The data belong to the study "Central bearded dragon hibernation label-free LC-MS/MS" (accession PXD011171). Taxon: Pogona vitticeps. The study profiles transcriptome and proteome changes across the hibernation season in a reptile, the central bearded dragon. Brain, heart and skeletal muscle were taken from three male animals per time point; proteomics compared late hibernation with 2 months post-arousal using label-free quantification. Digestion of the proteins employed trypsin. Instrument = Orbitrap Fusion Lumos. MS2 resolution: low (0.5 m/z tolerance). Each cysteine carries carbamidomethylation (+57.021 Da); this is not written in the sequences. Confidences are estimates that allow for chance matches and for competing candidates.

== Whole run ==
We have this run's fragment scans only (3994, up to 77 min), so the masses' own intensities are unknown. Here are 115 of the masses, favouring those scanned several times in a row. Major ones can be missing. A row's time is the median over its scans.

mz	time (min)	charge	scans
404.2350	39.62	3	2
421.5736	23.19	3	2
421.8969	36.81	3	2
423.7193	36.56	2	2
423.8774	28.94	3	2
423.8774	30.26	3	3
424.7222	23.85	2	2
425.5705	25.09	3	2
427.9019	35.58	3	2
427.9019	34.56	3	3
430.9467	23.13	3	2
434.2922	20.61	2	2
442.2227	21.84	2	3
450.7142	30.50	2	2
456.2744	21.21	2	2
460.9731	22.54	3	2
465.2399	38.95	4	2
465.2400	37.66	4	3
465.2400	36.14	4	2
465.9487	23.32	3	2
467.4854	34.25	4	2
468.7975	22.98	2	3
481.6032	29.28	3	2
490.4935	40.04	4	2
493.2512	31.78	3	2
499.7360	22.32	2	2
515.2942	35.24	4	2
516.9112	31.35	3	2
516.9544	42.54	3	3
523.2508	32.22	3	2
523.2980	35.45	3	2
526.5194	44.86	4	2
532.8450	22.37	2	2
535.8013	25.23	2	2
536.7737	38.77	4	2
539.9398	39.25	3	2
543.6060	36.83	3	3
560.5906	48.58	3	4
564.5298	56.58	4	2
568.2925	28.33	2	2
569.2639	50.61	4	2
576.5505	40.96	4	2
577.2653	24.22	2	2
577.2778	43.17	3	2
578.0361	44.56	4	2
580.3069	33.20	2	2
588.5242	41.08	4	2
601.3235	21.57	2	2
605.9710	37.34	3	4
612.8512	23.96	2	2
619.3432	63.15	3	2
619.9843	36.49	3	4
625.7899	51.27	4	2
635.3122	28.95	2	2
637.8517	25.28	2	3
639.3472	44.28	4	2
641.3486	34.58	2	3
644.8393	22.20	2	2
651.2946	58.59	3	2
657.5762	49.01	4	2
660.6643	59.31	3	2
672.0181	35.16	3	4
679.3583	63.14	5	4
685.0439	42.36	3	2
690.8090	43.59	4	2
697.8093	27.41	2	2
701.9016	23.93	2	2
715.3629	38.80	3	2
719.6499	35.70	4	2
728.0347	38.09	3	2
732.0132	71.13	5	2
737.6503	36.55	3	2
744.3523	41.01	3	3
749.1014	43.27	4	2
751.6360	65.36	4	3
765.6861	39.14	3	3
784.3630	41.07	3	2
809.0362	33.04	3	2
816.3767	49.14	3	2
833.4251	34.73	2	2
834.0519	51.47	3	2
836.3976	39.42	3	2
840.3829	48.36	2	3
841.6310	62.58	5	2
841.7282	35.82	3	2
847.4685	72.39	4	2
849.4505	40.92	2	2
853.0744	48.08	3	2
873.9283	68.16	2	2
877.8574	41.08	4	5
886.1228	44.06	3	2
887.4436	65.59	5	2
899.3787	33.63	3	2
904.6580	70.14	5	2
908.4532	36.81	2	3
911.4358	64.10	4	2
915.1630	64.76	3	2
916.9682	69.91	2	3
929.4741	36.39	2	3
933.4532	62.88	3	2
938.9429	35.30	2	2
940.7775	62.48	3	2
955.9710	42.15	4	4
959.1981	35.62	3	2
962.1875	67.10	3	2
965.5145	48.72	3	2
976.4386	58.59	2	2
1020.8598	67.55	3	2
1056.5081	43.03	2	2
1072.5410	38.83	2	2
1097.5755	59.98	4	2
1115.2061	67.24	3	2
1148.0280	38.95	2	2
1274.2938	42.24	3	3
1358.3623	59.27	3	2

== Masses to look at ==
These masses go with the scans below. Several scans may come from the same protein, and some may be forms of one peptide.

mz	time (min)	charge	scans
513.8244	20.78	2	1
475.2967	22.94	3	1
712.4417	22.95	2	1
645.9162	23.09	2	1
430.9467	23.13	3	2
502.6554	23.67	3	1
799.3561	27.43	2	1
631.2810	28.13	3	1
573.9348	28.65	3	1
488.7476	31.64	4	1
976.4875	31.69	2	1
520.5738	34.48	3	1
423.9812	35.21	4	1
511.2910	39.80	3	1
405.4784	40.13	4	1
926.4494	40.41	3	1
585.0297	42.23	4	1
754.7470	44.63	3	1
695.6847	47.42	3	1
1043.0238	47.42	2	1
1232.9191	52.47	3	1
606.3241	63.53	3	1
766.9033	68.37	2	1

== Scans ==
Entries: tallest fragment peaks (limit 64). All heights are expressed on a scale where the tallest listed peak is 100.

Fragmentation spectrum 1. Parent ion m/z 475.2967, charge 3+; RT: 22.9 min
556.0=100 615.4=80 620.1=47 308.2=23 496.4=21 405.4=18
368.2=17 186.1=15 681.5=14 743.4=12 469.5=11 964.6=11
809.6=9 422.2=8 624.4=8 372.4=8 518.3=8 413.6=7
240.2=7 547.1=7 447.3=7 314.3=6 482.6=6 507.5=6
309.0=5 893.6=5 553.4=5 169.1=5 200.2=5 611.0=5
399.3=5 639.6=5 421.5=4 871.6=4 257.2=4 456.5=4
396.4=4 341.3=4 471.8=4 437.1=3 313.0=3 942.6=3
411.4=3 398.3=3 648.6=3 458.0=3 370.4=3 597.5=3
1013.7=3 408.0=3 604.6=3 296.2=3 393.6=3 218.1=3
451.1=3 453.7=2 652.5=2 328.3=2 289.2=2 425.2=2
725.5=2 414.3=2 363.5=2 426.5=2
Matches: {"GKKPAAKKPASAAAK": 0.99}
From: Histone H1.2-like (LOC110088264, A0A6J0V3M5)
Peak identities:
169.1 → b2-NH3
186.1 → b2
200.2 → y2-H2O
218.1 → y2
289.2 → y3
296.2 → b3-H2O
308.2 → y7++
314.3 → b3
341.3 → b7++
372.4 → y8++
405.4 → b8++
411.4 → b4
447.3 → y5
469.5 → p-H2O+++
471.8 → y10++
507.5 → y11++
518.3 → y6
553.4 → b6
556.0 → y12++
615.4 → y7
620.1 → y13++
639.6 → b14++
681.5 → b7
743.4 → y8
809.6 → b8
871.6 → y9
942.6 → y10
1013.7 → y11

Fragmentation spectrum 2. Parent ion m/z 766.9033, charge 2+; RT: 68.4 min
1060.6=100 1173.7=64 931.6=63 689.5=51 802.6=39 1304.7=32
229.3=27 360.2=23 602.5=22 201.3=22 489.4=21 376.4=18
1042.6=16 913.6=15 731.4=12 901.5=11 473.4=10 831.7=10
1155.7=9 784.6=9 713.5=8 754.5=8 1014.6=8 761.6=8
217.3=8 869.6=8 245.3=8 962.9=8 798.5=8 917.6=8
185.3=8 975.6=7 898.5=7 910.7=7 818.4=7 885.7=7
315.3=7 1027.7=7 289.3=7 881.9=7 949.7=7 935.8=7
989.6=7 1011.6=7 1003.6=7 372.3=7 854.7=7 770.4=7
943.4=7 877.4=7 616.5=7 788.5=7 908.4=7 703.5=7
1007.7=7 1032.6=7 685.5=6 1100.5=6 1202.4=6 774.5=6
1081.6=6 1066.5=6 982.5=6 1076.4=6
Matches: {"DIMLEELSLLSNR": 0.99}
From: Myozenin-2 (MYOZ2, A0A6J0STT9)
Peak identities:
201.3 → a2
229.3 → b2
289.3 → y2
360.2 → b3
376.4 → y3
473.4 → b4
489.4 → y4
602.5 → y5 or b5
689.5 → y6
713.5 → b6-H2O
731.4 → b6
784.6 → y7-H2O
802.6 → y7
913.6 → b8-H2O or y8-H2O
931.6 → y8
1042.6 → y9-H2O
1060.6 → y9
1155.7 → y10-H2O
1173.7 → y10
1304.7 → y11

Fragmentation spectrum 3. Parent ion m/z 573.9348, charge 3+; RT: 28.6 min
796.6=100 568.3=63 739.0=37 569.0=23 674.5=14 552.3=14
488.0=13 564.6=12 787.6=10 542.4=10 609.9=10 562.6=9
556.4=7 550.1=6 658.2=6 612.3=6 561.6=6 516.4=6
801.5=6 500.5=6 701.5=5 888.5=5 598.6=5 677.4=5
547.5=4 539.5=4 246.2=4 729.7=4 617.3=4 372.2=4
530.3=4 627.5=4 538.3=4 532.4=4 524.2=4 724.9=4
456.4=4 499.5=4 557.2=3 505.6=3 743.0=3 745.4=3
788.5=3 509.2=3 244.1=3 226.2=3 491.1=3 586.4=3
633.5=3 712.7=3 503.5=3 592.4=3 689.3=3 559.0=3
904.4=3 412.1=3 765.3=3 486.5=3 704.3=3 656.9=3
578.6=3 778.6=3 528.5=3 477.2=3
Matches: {"KDEEDENRNSINTR": 0.99}
From: Syntaxin-4 (STX4, A0A6J0UXK3)
Peak identities:
244.1 → b2
488.0 → y8++
552.3 → y9++
568.3 → p-H2O+++
617.3 → b5
674.5 → y11++
704.3 → y6
739.0 → y12++
787.6 → y13-H2O++
796.6 → y13++

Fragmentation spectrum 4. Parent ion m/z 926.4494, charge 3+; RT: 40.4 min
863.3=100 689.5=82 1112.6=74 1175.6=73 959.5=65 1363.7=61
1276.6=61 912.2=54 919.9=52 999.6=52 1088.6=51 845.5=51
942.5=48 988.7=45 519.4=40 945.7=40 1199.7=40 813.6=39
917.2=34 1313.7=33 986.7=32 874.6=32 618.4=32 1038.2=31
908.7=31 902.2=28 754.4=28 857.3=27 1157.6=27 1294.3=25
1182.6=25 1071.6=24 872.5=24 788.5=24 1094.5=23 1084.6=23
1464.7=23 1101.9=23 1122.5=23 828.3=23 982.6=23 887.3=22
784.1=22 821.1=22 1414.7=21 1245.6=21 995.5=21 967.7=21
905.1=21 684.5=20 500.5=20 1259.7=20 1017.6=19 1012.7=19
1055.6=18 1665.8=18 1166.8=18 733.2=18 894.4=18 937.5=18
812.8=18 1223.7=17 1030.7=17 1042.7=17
Matches: {"QLRSQAEEGLSNTSTSENGVAVQESR": 0.99}
From: Lymphocyte-specific protein 1 isoform X1 (LSP1, A0A6J0T741)
Peak identities:
500.5 → b9++
519.4 → y4
618.4 → y5
684.5 → b6
689.5 → y6
733.2 → y14++
788.5 → y7
813.6 → b7
845.5 → y8 or b16++
942.5 → b8
959.5 → y9
986.7 → b19-H2O++
995.5 → b19++
999.6 → b9
1071.6 → b21-H2O++ or y10-NH3
1084.6 → a10
1088.6 → y10
1094.5 → b10-H2O
1112.6 → b10
1157.6 → y11-H2O
1175.6 → y11
1182.6 → b11-NH3
1199.7 → b11
1259.7 → y24-H2O++ or y12-NH3
1276.6 → y12
1313.7 → b12
1363.7 → y13
1414.7 → b13
1464.7 → y14
1665.8 → y16

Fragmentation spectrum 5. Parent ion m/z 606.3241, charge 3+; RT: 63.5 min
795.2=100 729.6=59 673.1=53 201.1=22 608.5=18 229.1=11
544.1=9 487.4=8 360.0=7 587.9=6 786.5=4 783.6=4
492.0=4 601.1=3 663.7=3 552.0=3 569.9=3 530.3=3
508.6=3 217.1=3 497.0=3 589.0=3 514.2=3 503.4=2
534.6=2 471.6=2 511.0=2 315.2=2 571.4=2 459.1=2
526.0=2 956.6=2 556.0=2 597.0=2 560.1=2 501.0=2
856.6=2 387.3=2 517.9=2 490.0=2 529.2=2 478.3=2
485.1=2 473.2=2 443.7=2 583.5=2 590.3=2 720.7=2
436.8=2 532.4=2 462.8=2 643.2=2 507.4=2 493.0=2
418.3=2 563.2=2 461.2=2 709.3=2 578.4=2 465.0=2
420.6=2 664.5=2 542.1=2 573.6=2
Matches: {"DIMLEELSLLSNRGAR": 0.99}
From: Myozenin-2 (MYOZ2, A0A6J0STT9)
Peak identities:
201.1 → a2
229.1 → b2
360.0 → b3
387.3 → y7++
487.4 → y9++
544.1 → y10++
608.5 → y11++
673.1 → y12++
729.6 → y13++
795.2 → y14++

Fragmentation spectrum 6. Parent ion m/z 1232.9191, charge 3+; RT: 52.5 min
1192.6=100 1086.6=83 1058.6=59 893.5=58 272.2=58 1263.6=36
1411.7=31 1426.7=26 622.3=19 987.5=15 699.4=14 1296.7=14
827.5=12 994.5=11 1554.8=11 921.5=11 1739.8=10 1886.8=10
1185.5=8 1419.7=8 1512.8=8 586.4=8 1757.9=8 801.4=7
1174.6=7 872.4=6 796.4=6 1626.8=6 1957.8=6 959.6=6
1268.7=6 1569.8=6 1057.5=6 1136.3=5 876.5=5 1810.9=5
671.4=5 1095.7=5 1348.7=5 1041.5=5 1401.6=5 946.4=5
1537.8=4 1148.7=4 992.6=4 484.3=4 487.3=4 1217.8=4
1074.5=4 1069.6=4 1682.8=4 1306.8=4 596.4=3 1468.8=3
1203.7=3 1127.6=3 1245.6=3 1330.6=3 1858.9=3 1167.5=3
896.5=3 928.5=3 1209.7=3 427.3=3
Matches: {"NRSEVIQCVPLDTGGMEAGQQYAPTTPPNTPDPR": 0.99}
From: Myozenin-2 (MYOZ2, A0A6J0STT9)
Peak identities:
272.2 → y2
484.3 → y4
487.3 → b4
586.4 → b5
671.4 → a6
699.4 → y6 or b6
796.4 → y7
827.5 → b7
876.5 → y8-NH3
893.5 → y8
987.5 → b8
994.5 → y9
1058.6 → a9
1069.6 → b9-NH3
1086.6 → b9
1095.7 → y10
1136.3 → b21++
1174.6 → y11-H2O
1192.6 → y11
1217.8 → b22++
1245.6 → y12-H2O
1263.6 → y12
1268.7 → a11
1296.7 → b11
1411.7 → b12
1426.7 → y13
1512.8 → b13
1537.8 → y14-NH3
1554.8 → y14
1569.8 → b14
1626.8 → b15
1682.8 → y15
1739.8 → y16
1757.9 → b16
1810.9 → y17
1886.8 → b17
1957.8 → b18

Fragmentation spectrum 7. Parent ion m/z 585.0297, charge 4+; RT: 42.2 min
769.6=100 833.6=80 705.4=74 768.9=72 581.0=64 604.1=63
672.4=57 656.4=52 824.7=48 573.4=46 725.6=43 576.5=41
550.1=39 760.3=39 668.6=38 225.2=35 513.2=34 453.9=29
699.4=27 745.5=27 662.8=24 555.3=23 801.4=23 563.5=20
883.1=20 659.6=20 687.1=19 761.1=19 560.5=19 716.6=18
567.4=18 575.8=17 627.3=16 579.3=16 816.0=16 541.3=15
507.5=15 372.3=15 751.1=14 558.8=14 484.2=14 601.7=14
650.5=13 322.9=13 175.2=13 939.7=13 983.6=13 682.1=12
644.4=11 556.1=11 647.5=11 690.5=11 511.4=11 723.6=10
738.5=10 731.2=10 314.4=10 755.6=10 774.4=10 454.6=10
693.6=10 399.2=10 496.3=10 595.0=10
Matches: {"SHFSNVESNESEEVRQFRR": 0.99}
From: Calpain small subunit 1 (CAPNS1, A0ABM5ERL6)
Peak identities:
175.2 → y1
225.2 → b2
372.3 → b3
484.2 → y11+++
513.2 → y12+++
555.3 → b5-H2O
560.5 → y8++
573.4 → b5
604.1 → y9++
627.3 → y15+++
656.4 → y16+++
668.6 → y10++
672.4 → b6
705.4 → y17+++
725.6 → y11++
768.9 → y12++
801.4 → b7
833.6 → y13++
883.1 → y14++
983.6 → y16++

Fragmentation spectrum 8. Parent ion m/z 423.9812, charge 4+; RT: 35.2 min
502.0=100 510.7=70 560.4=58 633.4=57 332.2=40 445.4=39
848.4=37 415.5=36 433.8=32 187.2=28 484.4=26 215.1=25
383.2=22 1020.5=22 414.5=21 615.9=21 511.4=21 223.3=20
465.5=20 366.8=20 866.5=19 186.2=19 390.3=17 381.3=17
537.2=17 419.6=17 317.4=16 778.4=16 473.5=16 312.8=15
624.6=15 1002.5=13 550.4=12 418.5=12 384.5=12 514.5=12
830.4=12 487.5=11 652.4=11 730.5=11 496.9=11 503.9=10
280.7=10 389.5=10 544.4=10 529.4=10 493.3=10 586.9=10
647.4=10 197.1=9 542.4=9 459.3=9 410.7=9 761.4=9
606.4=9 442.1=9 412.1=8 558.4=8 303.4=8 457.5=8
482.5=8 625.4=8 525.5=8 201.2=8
Matches: {"EIHRNESPGIDLGKK": 0.99}
From: Myozenin-2 (MYOZ2, A0A6J0STT9)
Peak identities:
215.1 → a2
223.3 → y4++
280.7 → y5++
332.2 → y3
390.3 → b6++
414.5 → y8++
419.6 → p-H2O++++
433.8 → b7++
445.4 → y4
482.5 → b8++
502.0 → b9-H2O++
510.7 → b9++
542.4 → y5-H2O
558.4 → b10-H2O++
560.4 → y5
615.9 → b11-H2O++
633.4 → b5-NH3
730.5 → y7
761.4 → b6-H2O
866.5 → b7
1002.5 → b9-H2O
1020.5 → b9

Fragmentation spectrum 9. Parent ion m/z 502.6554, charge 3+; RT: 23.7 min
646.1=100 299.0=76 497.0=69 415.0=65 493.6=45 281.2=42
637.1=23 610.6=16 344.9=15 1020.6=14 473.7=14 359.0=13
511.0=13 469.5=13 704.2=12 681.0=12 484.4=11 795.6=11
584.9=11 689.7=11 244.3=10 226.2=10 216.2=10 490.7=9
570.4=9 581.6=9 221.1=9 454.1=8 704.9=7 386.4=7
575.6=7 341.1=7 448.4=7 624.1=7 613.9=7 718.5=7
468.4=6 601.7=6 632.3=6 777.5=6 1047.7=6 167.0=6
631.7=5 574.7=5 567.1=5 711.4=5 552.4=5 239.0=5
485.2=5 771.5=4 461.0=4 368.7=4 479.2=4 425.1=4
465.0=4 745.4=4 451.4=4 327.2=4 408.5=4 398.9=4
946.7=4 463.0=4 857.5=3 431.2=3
Matches: {"SKAAKPKPKPKTPK": 0.99}
From: Histone H1.2-like (LOC110088264, A0A6J0V3M5)
Peak identities:
216.2 → b2
226.2 → y2-H2O
244.3 → y2
327.2 → y3-H2O
473.7 → y13+++
497.0 → p-H2O+++
511.0 → y9++
552.4 → y5-H2O
570.4 → y5
581.6 → b11++
610.6 → y11++
637.1 → y12-H2O++
646.1 → y12++
711.4 → b7
777.5 → y7-H2O
795.6 → y7
1020.6 → y9

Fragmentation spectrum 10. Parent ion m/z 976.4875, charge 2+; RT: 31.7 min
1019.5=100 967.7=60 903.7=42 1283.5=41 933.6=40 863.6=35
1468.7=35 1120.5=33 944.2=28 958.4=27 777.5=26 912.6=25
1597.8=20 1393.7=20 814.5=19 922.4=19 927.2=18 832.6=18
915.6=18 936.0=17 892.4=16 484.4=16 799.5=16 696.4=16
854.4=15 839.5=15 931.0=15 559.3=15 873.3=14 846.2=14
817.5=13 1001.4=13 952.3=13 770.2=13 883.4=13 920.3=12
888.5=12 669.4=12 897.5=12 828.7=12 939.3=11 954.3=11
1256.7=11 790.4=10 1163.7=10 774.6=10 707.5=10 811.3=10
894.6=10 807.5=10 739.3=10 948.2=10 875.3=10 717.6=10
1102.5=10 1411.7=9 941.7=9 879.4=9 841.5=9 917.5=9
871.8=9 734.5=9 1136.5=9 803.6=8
Matches: {"LIKEGKYTPPEHHCDK": 0.99}
From: NADH dehydrogenase [ubiquinone] iron-sulfur protein 5 (NDUFS5, A0A6J0UDM3)
Peak identities:
484.4 → b4
559.3 → y4
669.4 → b6
696.4 → y5
799.5 → y13++
814.5 → b7-H2O
832.6 → b7
863.6 → y14++
903.7 → b15++
915.6 → b8-H2O
920.3 → y15++
922.4 → y7
933.6 → b8
967.7 → p-H2O++
1001.4 → y8-H2O
1019.5 → y8
1102.5 → y9-H2O
1120.5 → y9
1256.7 → b11
1283.5 → y10
1393.7 → b12
1411.7 → y11
1468.7 → y12
1597.8 → y13

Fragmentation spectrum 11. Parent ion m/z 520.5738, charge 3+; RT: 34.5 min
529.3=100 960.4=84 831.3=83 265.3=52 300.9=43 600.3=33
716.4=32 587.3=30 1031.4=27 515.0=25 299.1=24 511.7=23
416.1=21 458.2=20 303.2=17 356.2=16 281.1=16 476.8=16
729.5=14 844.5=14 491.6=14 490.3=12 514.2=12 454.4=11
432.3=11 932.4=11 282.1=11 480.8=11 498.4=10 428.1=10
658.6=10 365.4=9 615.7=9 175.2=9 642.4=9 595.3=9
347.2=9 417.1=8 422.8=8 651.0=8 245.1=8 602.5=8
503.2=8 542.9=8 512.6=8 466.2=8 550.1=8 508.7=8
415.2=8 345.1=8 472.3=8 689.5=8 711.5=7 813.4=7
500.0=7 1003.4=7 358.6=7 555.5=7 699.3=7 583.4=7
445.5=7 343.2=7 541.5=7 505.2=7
Matches: {"RWDEEDEAPEKR": 0.99}
From: Lymphocyte-specific protein 1 isoform X1 (LSP1, A0A6J0T741)
Peak identities:
175.2 → y1
265.3 → y4++
300.9 → y5++
303.2 → y2
343.2 → b2
358.6 → b5++
365.4 → y6++
415.2 → y3-NH3
416.1 → b6++
422.8 → y7++
432.3 → y3
458.2 → b3
480.8 → b7++
529.3 → y4
542.9 → y9-H2O++
583.4 → y5-NH3
587.3 → b4
600.3 → y5
699.3 → b5-NH3
711.5 → y6-H2O
716.4 → b5
729.5 → y6
813.4 → b6-H2O
831.3 → b6
844.5 → y7
960.4 → b7
1031.4 → b8

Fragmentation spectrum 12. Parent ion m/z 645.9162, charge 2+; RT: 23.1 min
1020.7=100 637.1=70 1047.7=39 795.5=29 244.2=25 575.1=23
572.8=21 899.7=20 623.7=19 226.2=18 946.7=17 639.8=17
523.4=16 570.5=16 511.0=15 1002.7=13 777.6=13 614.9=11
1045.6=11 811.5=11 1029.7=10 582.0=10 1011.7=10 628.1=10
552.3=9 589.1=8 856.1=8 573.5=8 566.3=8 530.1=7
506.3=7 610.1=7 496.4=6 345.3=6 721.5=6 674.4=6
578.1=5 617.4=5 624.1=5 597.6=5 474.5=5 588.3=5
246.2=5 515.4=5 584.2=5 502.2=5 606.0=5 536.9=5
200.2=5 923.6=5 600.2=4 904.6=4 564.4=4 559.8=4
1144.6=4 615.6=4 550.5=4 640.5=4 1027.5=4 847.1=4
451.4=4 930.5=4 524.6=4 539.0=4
Compared with scan 9, this peptide measures about 215.13 Da lighter. Recurring here: that scan's y2, y5, y7, y9 and y9++. Moved by the same mass: scan 9's b7 to 496.4 (b5 here).
Matches: {"AAKPKPKPKTPK": 0.99}
From: Histone H1.2-like (LOC110088264, A0A6J0V3M5)
Peak identities:
226.2 → y2-H2O
244.2 → y2
345.3 → y3
496.4 → b5
511.0 → y9++
552.3 → y5-H2O
570.5 → y5
575.1 → y10++
637.1 → p-H2O++
721.5 → b7
777.6 → y7-H2O
795.5 → y7
923.6 → y8
946.7 → b9
1002.7 → y9-H2O
1020.7 → y9
1029.7 → b10-H2O
1047.7 → b10
1144.6 → b11

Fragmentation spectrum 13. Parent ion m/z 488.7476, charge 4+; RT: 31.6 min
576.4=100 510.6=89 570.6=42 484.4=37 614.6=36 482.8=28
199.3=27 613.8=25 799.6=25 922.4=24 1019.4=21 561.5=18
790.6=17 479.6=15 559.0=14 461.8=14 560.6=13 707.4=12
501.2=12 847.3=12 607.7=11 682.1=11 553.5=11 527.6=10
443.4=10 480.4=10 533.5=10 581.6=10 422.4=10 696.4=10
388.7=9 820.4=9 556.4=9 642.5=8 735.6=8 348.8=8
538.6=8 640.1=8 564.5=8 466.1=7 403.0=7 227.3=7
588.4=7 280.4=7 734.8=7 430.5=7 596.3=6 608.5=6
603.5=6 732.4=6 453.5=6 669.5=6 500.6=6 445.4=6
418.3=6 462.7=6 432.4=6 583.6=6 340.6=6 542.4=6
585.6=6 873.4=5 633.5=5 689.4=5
Same neutral mass as scan 10, in a different charge state and at about the same time. Recurring here: scan 10's b6, y5, y7, y8 and y13++.
Matches: {"LIKEGKYTPPEHHCDK": 0.99}
From: NADH dehydrogenase [ubiquinone] iron-sulfur protein 5 (NDUFS5, A0A6J0UDM3)
Peak identities:
199.3 → a2
227.3 → b2
280.4 → y4++
348.8 → y5++
422.4 → y3
461.8 → y7++
510.6 → y8++
533.5 → y13+++
576.4 → y14+++
613.8 → y15+++
642.5 → y10++
669.5 → b6
696.4 → y5
734.8 → y12++
799.6 → y13++
922.4 → y7
1019.4 → y8

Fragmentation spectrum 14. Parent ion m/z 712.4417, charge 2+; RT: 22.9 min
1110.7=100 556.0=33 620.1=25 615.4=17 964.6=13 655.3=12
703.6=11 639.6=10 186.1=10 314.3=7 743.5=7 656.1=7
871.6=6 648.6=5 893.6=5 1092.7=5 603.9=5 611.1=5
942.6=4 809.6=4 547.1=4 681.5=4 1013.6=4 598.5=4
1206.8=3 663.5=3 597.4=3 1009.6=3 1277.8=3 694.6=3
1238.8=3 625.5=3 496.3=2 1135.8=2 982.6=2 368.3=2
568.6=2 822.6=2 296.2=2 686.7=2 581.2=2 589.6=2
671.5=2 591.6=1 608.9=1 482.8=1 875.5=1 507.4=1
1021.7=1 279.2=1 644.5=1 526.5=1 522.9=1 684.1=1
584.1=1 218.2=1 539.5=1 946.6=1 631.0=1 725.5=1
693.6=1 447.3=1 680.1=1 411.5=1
Same neutral mass as scan 1, at another charge and at about the same time. The peaks in common include that scan's y5, y7, y8, y9, y10, y11, y12++ and y13++.
Matches: {"GKKPAAKKPASAAAK": 0.99}
From: Histone H1.2-like (LOC110088264, A0A6J0V3M5)
Peak identities:
186.1 → b2
218.2 → y2
314.3 → b3
447.3 → y5
556.0 → y12++
597.4 → y7-H2O
598.5 → y7-NH3
603.9 → b13++
615.4 → y7
620.1 → y13++
639.6 → b14++
663.5 → b7-H2O
681.5 → b7
703.6 → p-H2O++
743.5 → y8
809.6 → b8
871.6 → y9
942.6 → y10
1013.6 → y11
1092.7 → y12-H2O
1110.7 → y12
1135.8 → b12
1206.8 → b13
1238.8 → y13
1277.8 → b14

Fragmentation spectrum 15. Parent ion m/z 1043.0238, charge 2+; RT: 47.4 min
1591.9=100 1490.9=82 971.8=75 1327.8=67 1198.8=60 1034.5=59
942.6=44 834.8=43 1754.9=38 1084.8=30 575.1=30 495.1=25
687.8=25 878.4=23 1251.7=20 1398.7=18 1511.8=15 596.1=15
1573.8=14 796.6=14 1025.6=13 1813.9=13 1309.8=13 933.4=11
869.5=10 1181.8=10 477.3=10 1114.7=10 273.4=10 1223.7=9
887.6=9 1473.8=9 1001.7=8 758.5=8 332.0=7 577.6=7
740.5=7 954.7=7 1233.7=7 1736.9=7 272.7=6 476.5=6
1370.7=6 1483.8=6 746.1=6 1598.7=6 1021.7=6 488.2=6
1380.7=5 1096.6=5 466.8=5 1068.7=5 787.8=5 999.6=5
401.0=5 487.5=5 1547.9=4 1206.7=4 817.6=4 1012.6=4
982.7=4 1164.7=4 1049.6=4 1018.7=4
Matches: {"SDKYTYENLHFLSSKPR": 0.99}
From: Myozenin-2 (MYOZ2, A0A6J0STT9)
Peak identities:
476.5 → b4-H2O
477.3 → b4-NH3
487.5 → y4
687.8 → y6
740.5 → b6-H2O
746.1 → y12++
758.5 → b6
796.6 → y13++
817.6 → y7-NH3
834.8 → y7
869.5 → b7-H2O
878.4 → y14++
887.6 → b7
933.4 → y15-H2O++
954.7 → y8-NH3
971.8 → y8
999.6 → y16++
1001.7 → b8
1084.8 → y9
1096.6 → b9-H2O
1114.7 → b9
1181.8 → y10-NH3
1198.8 → y10
1223.7 → a10
1233.7 → b10-H2O
1251.7 → b10
1309.8 → y11-H2O
1327.8 → y11
1370.7 → a11
1380.7 → b11-H2O
1398.7 → b11
1473.8 → y12-NH3
1483.8 → a12
1490.9 → y12
1511.8 → b12
1573.8 → y13-H2O
1591.9 → y13
1598.7 → b13
1736.9 → y14-H2O
1754.9 → y14
1813.9 → b15

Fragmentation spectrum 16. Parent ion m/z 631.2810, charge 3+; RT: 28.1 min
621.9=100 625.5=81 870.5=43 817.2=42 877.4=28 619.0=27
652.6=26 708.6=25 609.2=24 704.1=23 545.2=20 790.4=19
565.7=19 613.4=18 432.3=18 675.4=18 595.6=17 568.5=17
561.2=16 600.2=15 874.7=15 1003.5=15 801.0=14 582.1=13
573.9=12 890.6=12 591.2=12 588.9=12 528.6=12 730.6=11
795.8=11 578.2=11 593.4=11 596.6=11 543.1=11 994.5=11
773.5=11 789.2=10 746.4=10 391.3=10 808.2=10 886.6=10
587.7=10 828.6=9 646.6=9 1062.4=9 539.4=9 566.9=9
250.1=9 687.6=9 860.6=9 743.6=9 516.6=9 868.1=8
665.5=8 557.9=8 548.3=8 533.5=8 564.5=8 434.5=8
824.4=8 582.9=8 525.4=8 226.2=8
Matches: {"ELREKDDESDNEGAER": 0.99}
From: Syntaxin-4 (STX4, A0A6J0UXK3)
Peak identities:
226.2 → b2-NH3
432.3 → y4
561.2 → y5 or y10++
609.2 → b10++
619.0 → y11++
625.5 → p-H2O+++
675.4 → y6
790.4 → y7
877.4 → y8

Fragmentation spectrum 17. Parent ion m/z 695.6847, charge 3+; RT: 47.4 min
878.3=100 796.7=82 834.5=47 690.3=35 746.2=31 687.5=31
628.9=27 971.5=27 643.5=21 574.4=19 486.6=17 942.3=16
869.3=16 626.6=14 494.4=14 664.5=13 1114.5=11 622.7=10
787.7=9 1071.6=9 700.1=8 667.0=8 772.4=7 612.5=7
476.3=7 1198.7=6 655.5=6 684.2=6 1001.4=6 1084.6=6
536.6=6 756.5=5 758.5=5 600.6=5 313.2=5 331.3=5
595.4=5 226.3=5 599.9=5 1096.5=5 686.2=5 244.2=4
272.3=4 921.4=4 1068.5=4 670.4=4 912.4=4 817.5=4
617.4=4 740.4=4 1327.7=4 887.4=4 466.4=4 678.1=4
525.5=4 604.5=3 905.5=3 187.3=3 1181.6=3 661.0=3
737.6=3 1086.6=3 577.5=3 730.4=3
The same neutral mass as scan 15, at another charge and at about the same time. Recurring here: that scan's y7, y8, y9, y10, y11, y12++, y13++ and y14++.
Matches: {"SDKYTYENLHFLSSKPR": 0.99}
From: Myozenin-2 (MYOZ2, A0A6J0STT9)
Peak identities:
244.2 → y4++
272.3 → y2
313.2 → b3-H2O
331.3 → b3
476.3 → b4-H2O
486.6 → y8++
494.4 → b4
574.4 → y5
595.4 → b5
617.4 → b10-H2O++
622.7 → y15-H2O+++ or y15-NH3+++
626.6 → b10++
664.5 → y11++
687.5 → y6
700.1 → b11++
730.4 → a6
740.4 → b6-H2O
746.2 → y12++
756.5 → b12++
758.5 → b6
787.7 → y13-H2O++
796.7 → y13++
817.5 → y7-NH3
834.5 → y7
878.3 → y14++
887.4 → b7
942.3 → y15++
971.5 → y8
1001.4 → b8
1084.6 → y9
1096.5 → b9-H2O
1114.5 → b9
1198.7 → y10
1327.7 → y11

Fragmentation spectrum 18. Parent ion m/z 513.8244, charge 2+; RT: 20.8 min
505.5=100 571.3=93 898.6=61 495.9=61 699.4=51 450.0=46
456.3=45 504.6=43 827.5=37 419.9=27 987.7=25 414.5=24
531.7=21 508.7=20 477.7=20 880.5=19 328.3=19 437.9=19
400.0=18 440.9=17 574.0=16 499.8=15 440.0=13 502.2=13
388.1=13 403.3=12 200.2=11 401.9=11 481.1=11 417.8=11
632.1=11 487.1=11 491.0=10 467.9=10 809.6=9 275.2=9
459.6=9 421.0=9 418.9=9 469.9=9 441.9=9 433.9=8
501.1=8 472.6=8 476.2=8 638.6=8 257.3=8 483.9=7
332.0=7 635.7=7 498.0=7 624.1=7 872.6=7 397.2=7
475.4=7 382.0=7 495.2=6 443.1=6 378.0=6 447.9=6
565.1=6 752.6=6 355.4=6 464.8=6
Matches: {"KAKKPAAGGAK": 0.99}
From: Histone H1.2-like (LOC110088264, A0A6J0V3M5)
Peak identities:
200.2 → b2
257.3 → y3-H2O
275.2 → y3
328.3 → b3
403.3 → y5
414.5 → y9++
450.0 → y10++
456.3 → b4
504.6 → p-H2O++
571.3 → y7
699.4 → y8
752.6 → b8
809.6 → b9
827.5 → y9
880.5 → b10
898.6 → y10

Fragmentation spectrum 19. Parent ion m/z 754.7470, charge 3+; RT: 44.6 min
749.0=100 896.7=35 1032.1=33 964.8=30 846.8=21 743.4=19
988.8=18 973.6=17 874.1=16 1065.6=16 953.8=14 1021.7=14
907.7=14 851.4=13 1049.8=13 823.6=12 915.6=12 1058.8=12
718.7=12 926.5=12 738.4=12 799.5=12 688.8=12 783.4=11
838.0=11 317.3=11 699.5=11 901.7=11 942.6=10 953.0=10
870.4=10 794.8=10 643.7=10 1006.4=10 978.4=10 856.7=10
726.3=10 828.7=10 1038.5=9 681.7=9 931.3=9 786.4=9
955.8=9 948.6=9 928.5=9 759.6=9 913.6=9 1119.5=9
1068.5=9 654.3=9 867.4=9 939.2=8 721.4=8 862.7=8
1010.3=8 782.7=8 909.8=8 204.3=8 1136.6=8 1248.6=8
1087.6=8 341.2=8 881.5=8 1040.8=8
Matches: {"QASAIVKEIHRNESPGIDLGK": 0.99}
From: Myozenin-2 (MYOZ2, A0A6J0STT9)
Peak identities:
204.3 → y2
317.3 → y3
699.5 → y7
718.7 → y13++
749.0 → p-H2O+++
786.4 → y8
799.5 → a8
846.8 → y15++
896.7 → y16++
915.6 → y9
953.0 → y17++
964.8 → b18-H2O++
973.6 → b18++
988.8 → y18++
1032.1 → y19++
1049.8 → b20-H2O++
1058.8 → b20++ or y20-H2O++

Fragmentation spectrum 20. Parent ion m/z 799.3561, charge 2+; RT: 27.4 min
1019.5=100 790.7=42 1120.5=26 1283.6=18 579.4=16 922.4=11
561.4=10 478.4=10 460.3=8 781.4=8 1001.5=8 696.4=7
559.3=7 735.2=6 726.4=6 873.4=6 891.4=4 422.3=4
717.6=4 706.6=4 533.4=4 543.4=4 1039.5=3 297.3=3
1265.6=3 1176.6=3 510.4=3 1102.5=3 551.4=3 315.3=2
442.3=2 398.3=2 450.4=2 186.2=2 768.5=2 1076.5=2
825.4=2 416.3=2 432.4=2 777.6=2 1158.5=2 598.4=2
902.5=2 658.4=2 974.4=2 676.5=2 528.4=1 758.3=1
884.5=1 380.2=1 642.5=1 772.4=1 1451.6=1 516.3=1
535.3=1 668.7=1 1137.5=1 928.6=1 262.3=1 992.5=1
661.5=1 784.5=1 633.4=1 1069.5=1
Against scan 10, the neutral mass is about 354.26 Da lighter. Recurring here: that scan's y4, y5, y7, y8, y9 and y10. Moved by the same mass: scan 10's b6 to 315.3 (b3 here), b7 to 478.4 (b4 here), b8 to 579.4 (b5 here), b11 to 902.5 (b8 here), b12 to 1039.5 (b9 here).
Matches: {"EGKYTPPEHHCDK": 0.99}
From: NADH dehydrogenase [ubiquinone] iron-sulfur protein 5 (NDUFS5, A0A6J0UDM3)
Peak identities:
297.3 → b3-H2O
315.3 → b3
422.3 → y3
450.4 → a4
460.3 → b4-H2O
478.4 → b4
510.4 → y8++
551.4 → a5
559.3 → y4
561.4 → b5-H2O
579.4 → b5
696.4 → y5
706.6 → y11++
735.2 → y12++
790.7 → p-H2O++
884.5 → b8-H2O
902.5 → b8
922.4 → y7
1001.5 → y8-H2O
1019.5 → y8
1039.5 → b9
1102.5 → y9-H2O
1120.5 → y9
1176.6 → b10
1265.6 → y10-H2O
1283.6 → y10

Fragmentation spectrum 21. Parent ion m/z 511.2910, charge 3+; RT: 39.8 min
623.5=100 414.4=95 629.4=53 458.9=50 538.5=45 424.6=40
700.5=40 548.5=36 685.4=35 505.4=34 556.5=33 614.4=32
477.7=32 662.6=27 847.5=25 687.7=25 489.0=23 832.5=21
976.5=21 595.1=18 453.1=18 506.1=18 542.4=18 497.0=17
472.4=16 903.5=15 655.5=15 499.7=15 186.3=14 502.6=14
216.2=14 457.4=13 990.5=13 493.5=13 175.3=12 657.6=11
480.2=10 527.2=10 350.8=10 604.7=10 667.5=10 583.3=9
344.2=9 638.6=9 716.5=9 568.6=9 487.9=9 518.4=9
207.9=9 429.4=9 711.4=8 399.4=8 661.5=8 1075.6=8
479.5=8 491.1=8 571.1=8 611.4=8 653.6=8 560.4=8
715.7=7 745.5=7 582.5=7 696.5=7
Matches: {"TGKGIVEFASKPAAR": 0.99}
From: Splicing factor, proline- and glutamine-rich isoform X1 (SFPQ, A0A6J0UV14)
Peak identities:
175.3 → y1
207.9 → y4++
344.2 → b4
350.8 → y7++
414.4 → y4
424.6 → y8++
457.4 → b5
458.9 → y13+++
477.7 → y14+++
489.0 → y9++
505.4 → p-H2O+++
538.5 → y10++
542.4 → y5
556.5 → b6
595.1 → y11++
611.4 → y6-H2O
623.5 → y12++
629.4 → y6
685.4 → b7
687.7 → y13++
700.5 → y7
832.5 → b8
847.5 → y8
903.5 → b9
976.5 → y9
990.5 → b10
1075.6 → y10

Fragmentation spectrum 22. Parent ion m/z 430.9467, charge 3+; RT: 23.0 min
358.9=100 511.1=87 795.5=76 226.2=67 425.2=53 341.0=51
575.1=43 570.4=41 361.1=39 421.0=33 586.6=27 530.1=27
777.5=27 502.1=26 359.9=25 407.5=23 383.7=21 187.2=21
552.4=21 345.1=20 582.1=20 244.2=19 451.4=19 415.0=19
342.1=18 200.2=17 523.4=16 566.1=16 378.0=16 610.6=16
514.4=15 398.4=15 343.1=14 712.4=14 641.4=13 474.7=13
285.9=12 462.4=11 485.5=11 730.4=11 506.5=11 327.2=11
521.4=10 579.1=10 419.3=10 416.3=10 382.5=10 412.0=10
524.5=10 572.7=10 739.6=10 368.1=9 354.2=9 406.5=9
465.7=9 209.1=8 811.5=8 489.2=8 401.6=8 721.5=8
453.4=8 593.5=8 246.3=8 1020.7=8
Same neutral mass as scan 12, in a different charge state and at about the same time. The peaks in common include scan 12's b7, y2, y3, y5, y7, y9, y9++ and y10++.
Matches: {"AAKPKPKPKTPK": 0.99}
From: Histone H1.2-like (LOC110088264, A0A6J0V3M5)
Peak identities:
226.2 → y2-H2O
244.2 → y2
285.9 → y5++
327.2 → y3-H2O
341.0 → y9+++ or y6-H2O++
345.1 → y3
361.1 → b7++
368.1 → b4
398.4 → y7++
407.5 → y11+++
425.2 → p-H2O+++
453.4 → y8-H2O++
462.4 → y8++
511.1 → y9++
552.4 → y5-H2O
570.4 → y5
575.1 → y10++
593.5 → b6
610.6 → y11++
721.5 → b7
795.5 → y7
1020.7 → y9

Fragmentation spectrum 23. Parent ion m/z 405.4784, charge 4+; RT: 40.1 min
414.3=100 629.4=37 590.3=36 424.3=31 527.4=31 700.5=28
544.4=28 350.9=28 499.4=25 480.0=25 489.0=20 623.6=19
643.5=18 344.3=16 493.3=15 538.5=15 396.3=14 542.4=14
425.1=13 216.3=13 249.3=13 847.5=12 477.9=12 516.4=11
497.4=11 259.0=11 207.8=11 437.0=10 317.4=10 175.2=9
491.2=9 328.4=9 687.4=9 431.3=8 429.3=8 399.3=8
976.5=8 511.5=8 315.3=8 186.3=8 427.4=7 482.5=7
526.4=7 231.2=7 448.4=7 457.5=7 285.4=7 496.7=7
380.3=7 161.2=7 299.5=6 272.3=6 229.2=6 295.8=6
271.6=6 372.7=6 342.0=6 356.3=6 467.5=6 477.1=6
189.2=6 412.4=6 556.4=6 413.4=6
Against scan 21, this peptide measures about 87.03 Da heavier. Shared peaks include scan 21's y7++, y8, y8++, y9, y9++, y10++, y12++ and y14+++. Shifted by that mass: scan 21's b4 to 431.3 (b5 here), b5 to 544.4 (b6 here).
Matches: {"STGKGIVEFASKPAAR": 0.99}
From: Splicing factor, proline- and glutamine-rich isoform X1 (SFPQ, A0A6J0UV14)
Peak identities:
161.2 → a2
175.2 → y1
189.2 → b2
207.8 → y4++
216.3 → b5++
229.2 → y2-NH3
315.3 → y6++
317.4 → y3
350.9 → y7++
356.3 → b4-H2O
396.3 → y4-H2O
414.3 → y4
424.3 → y8++
431.3 → b5
477.9 → y14+++
480.0 → y9-H2O++
489.0 → y9++
511.5 → y15+++
516.4 → a6
526.4 → b6-H2O
527.4 → b6-NH3
538.5 → y10++
542.4 → y5
544.4 → b6
623.6 → y12++
629.4 → y6
687.4 → b14++ or y13++
700.5 → y7
847.5 → y8
976.5 → y9

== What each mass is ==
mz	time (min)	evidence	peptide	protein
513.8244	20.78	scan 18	KAKKPAAGGAK	Histone H1.2-like (A0A6J0V3M5)
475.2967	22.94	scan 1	GKKPAAKKPASAAAK	Histone H1.2-like (A0A6J0V3M5)
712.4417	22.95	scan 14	GKKPAAKKPASAAAK	Histone H1.2-like (A0A6J0V3M5)
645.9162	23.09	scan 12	AAKPKPKPKTPK	Histone H1.2-like (A0A6J0V3M5)
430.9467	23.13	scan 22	AAKPKPKPKTPK	Histone H1.2-like (A0A6J0V3M5)
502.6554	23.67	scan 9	SKAAKPKPKPKTPK	Histone H1.2-like (A0A6J0V3M5)
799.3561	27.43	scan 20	EGKYTPPEHHCDK	NDUFS5
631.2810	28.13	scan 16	ELREKDDESDNEGAER	STX4
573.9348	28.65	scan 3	KDEEDENRNSINTR	STX4
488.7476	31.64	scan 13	LIKEGKYTPPEHHCDK	NDUFS5
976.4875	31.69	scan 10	LIKEGKYTPPEHHCDK	NDUFS5
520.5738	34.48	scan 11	RWDEEDEAPEKR	LSP1
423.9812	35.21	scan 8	EIHRNESPGIDLGKK	MYOZ2
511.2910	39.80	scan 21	TGKGIVEFASKPAAR	SFPQ
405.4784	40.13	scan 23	STGKGIVEFASKPAAR	SFPQ
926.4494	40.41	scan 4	QLRSQAEEGLSNTSTSENGVAVQESR	LSP1
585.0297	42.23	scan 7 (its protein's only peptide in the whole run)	SHFSNVESNESEEVRQFRR	CAPNS1 (rests on one peptide)
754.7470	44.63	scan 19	QASAIVKEIHRNESPGIDLGK	MYOZ2
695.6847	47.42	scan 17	SDKYTYENLHFLSSKPR	MYOZ2
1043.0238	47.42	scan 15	SDKYTYENLHFLSSKPR	MYOZ2
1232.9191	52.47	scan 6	NRSEVIQCVPLDTGGMEAGQQYAPTTPPNTPDPR	MYOZ2
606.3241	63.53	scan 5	DIMLEELSLLSNRGAR	MYOZ2
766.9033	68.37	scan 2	DIMLEELSLLSNR	MYOZ2

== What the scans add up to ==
- Scans 1, 9, 12, 14, 18 and 22: 4 peptides of Histone H1.2-like (LOC110088264, A0A6J0V3M5). These scans cover residues 139-164 and 200-213 of its 227 residues.
- Scans 2, 5, 6, 8, 15, 17 and 19: 6 peptides of Myozenin-2 (MYOZ2, A0A6J0STT9). These scans cover residues 17-38, 44-59 and 68-118 of its 267 residues.
- Scans 3 and 16: 2 peptides of Syntaxin-4 (STX4, A0A6J0UXK3). These scans cover residues 7-22 and 108-121 of its 297 residues.
- Scans 4 and 11: 2 peptides of Lymphocyte-specific protein 1 isoform X1 (LSP1, A0A6J0T741). These scans cover residues 52-77 and 251-262 of its 429 residues.
- Scans 10, 13 and 20: 2 peptides of NADH dehydrogenase [ubiquinone] iron-sulfur protein 5 (NDUFS5, A0A6J0UDM3). These scans cover residues 86-101 of its 101 residues.
- Scans 21 and 23: 2 peptides of Splicing factor, proline- and glutamine-rich isoform X1 (SFPQ, A0A6J0UV14). These scans cover residues 410-425 of its 721 residues.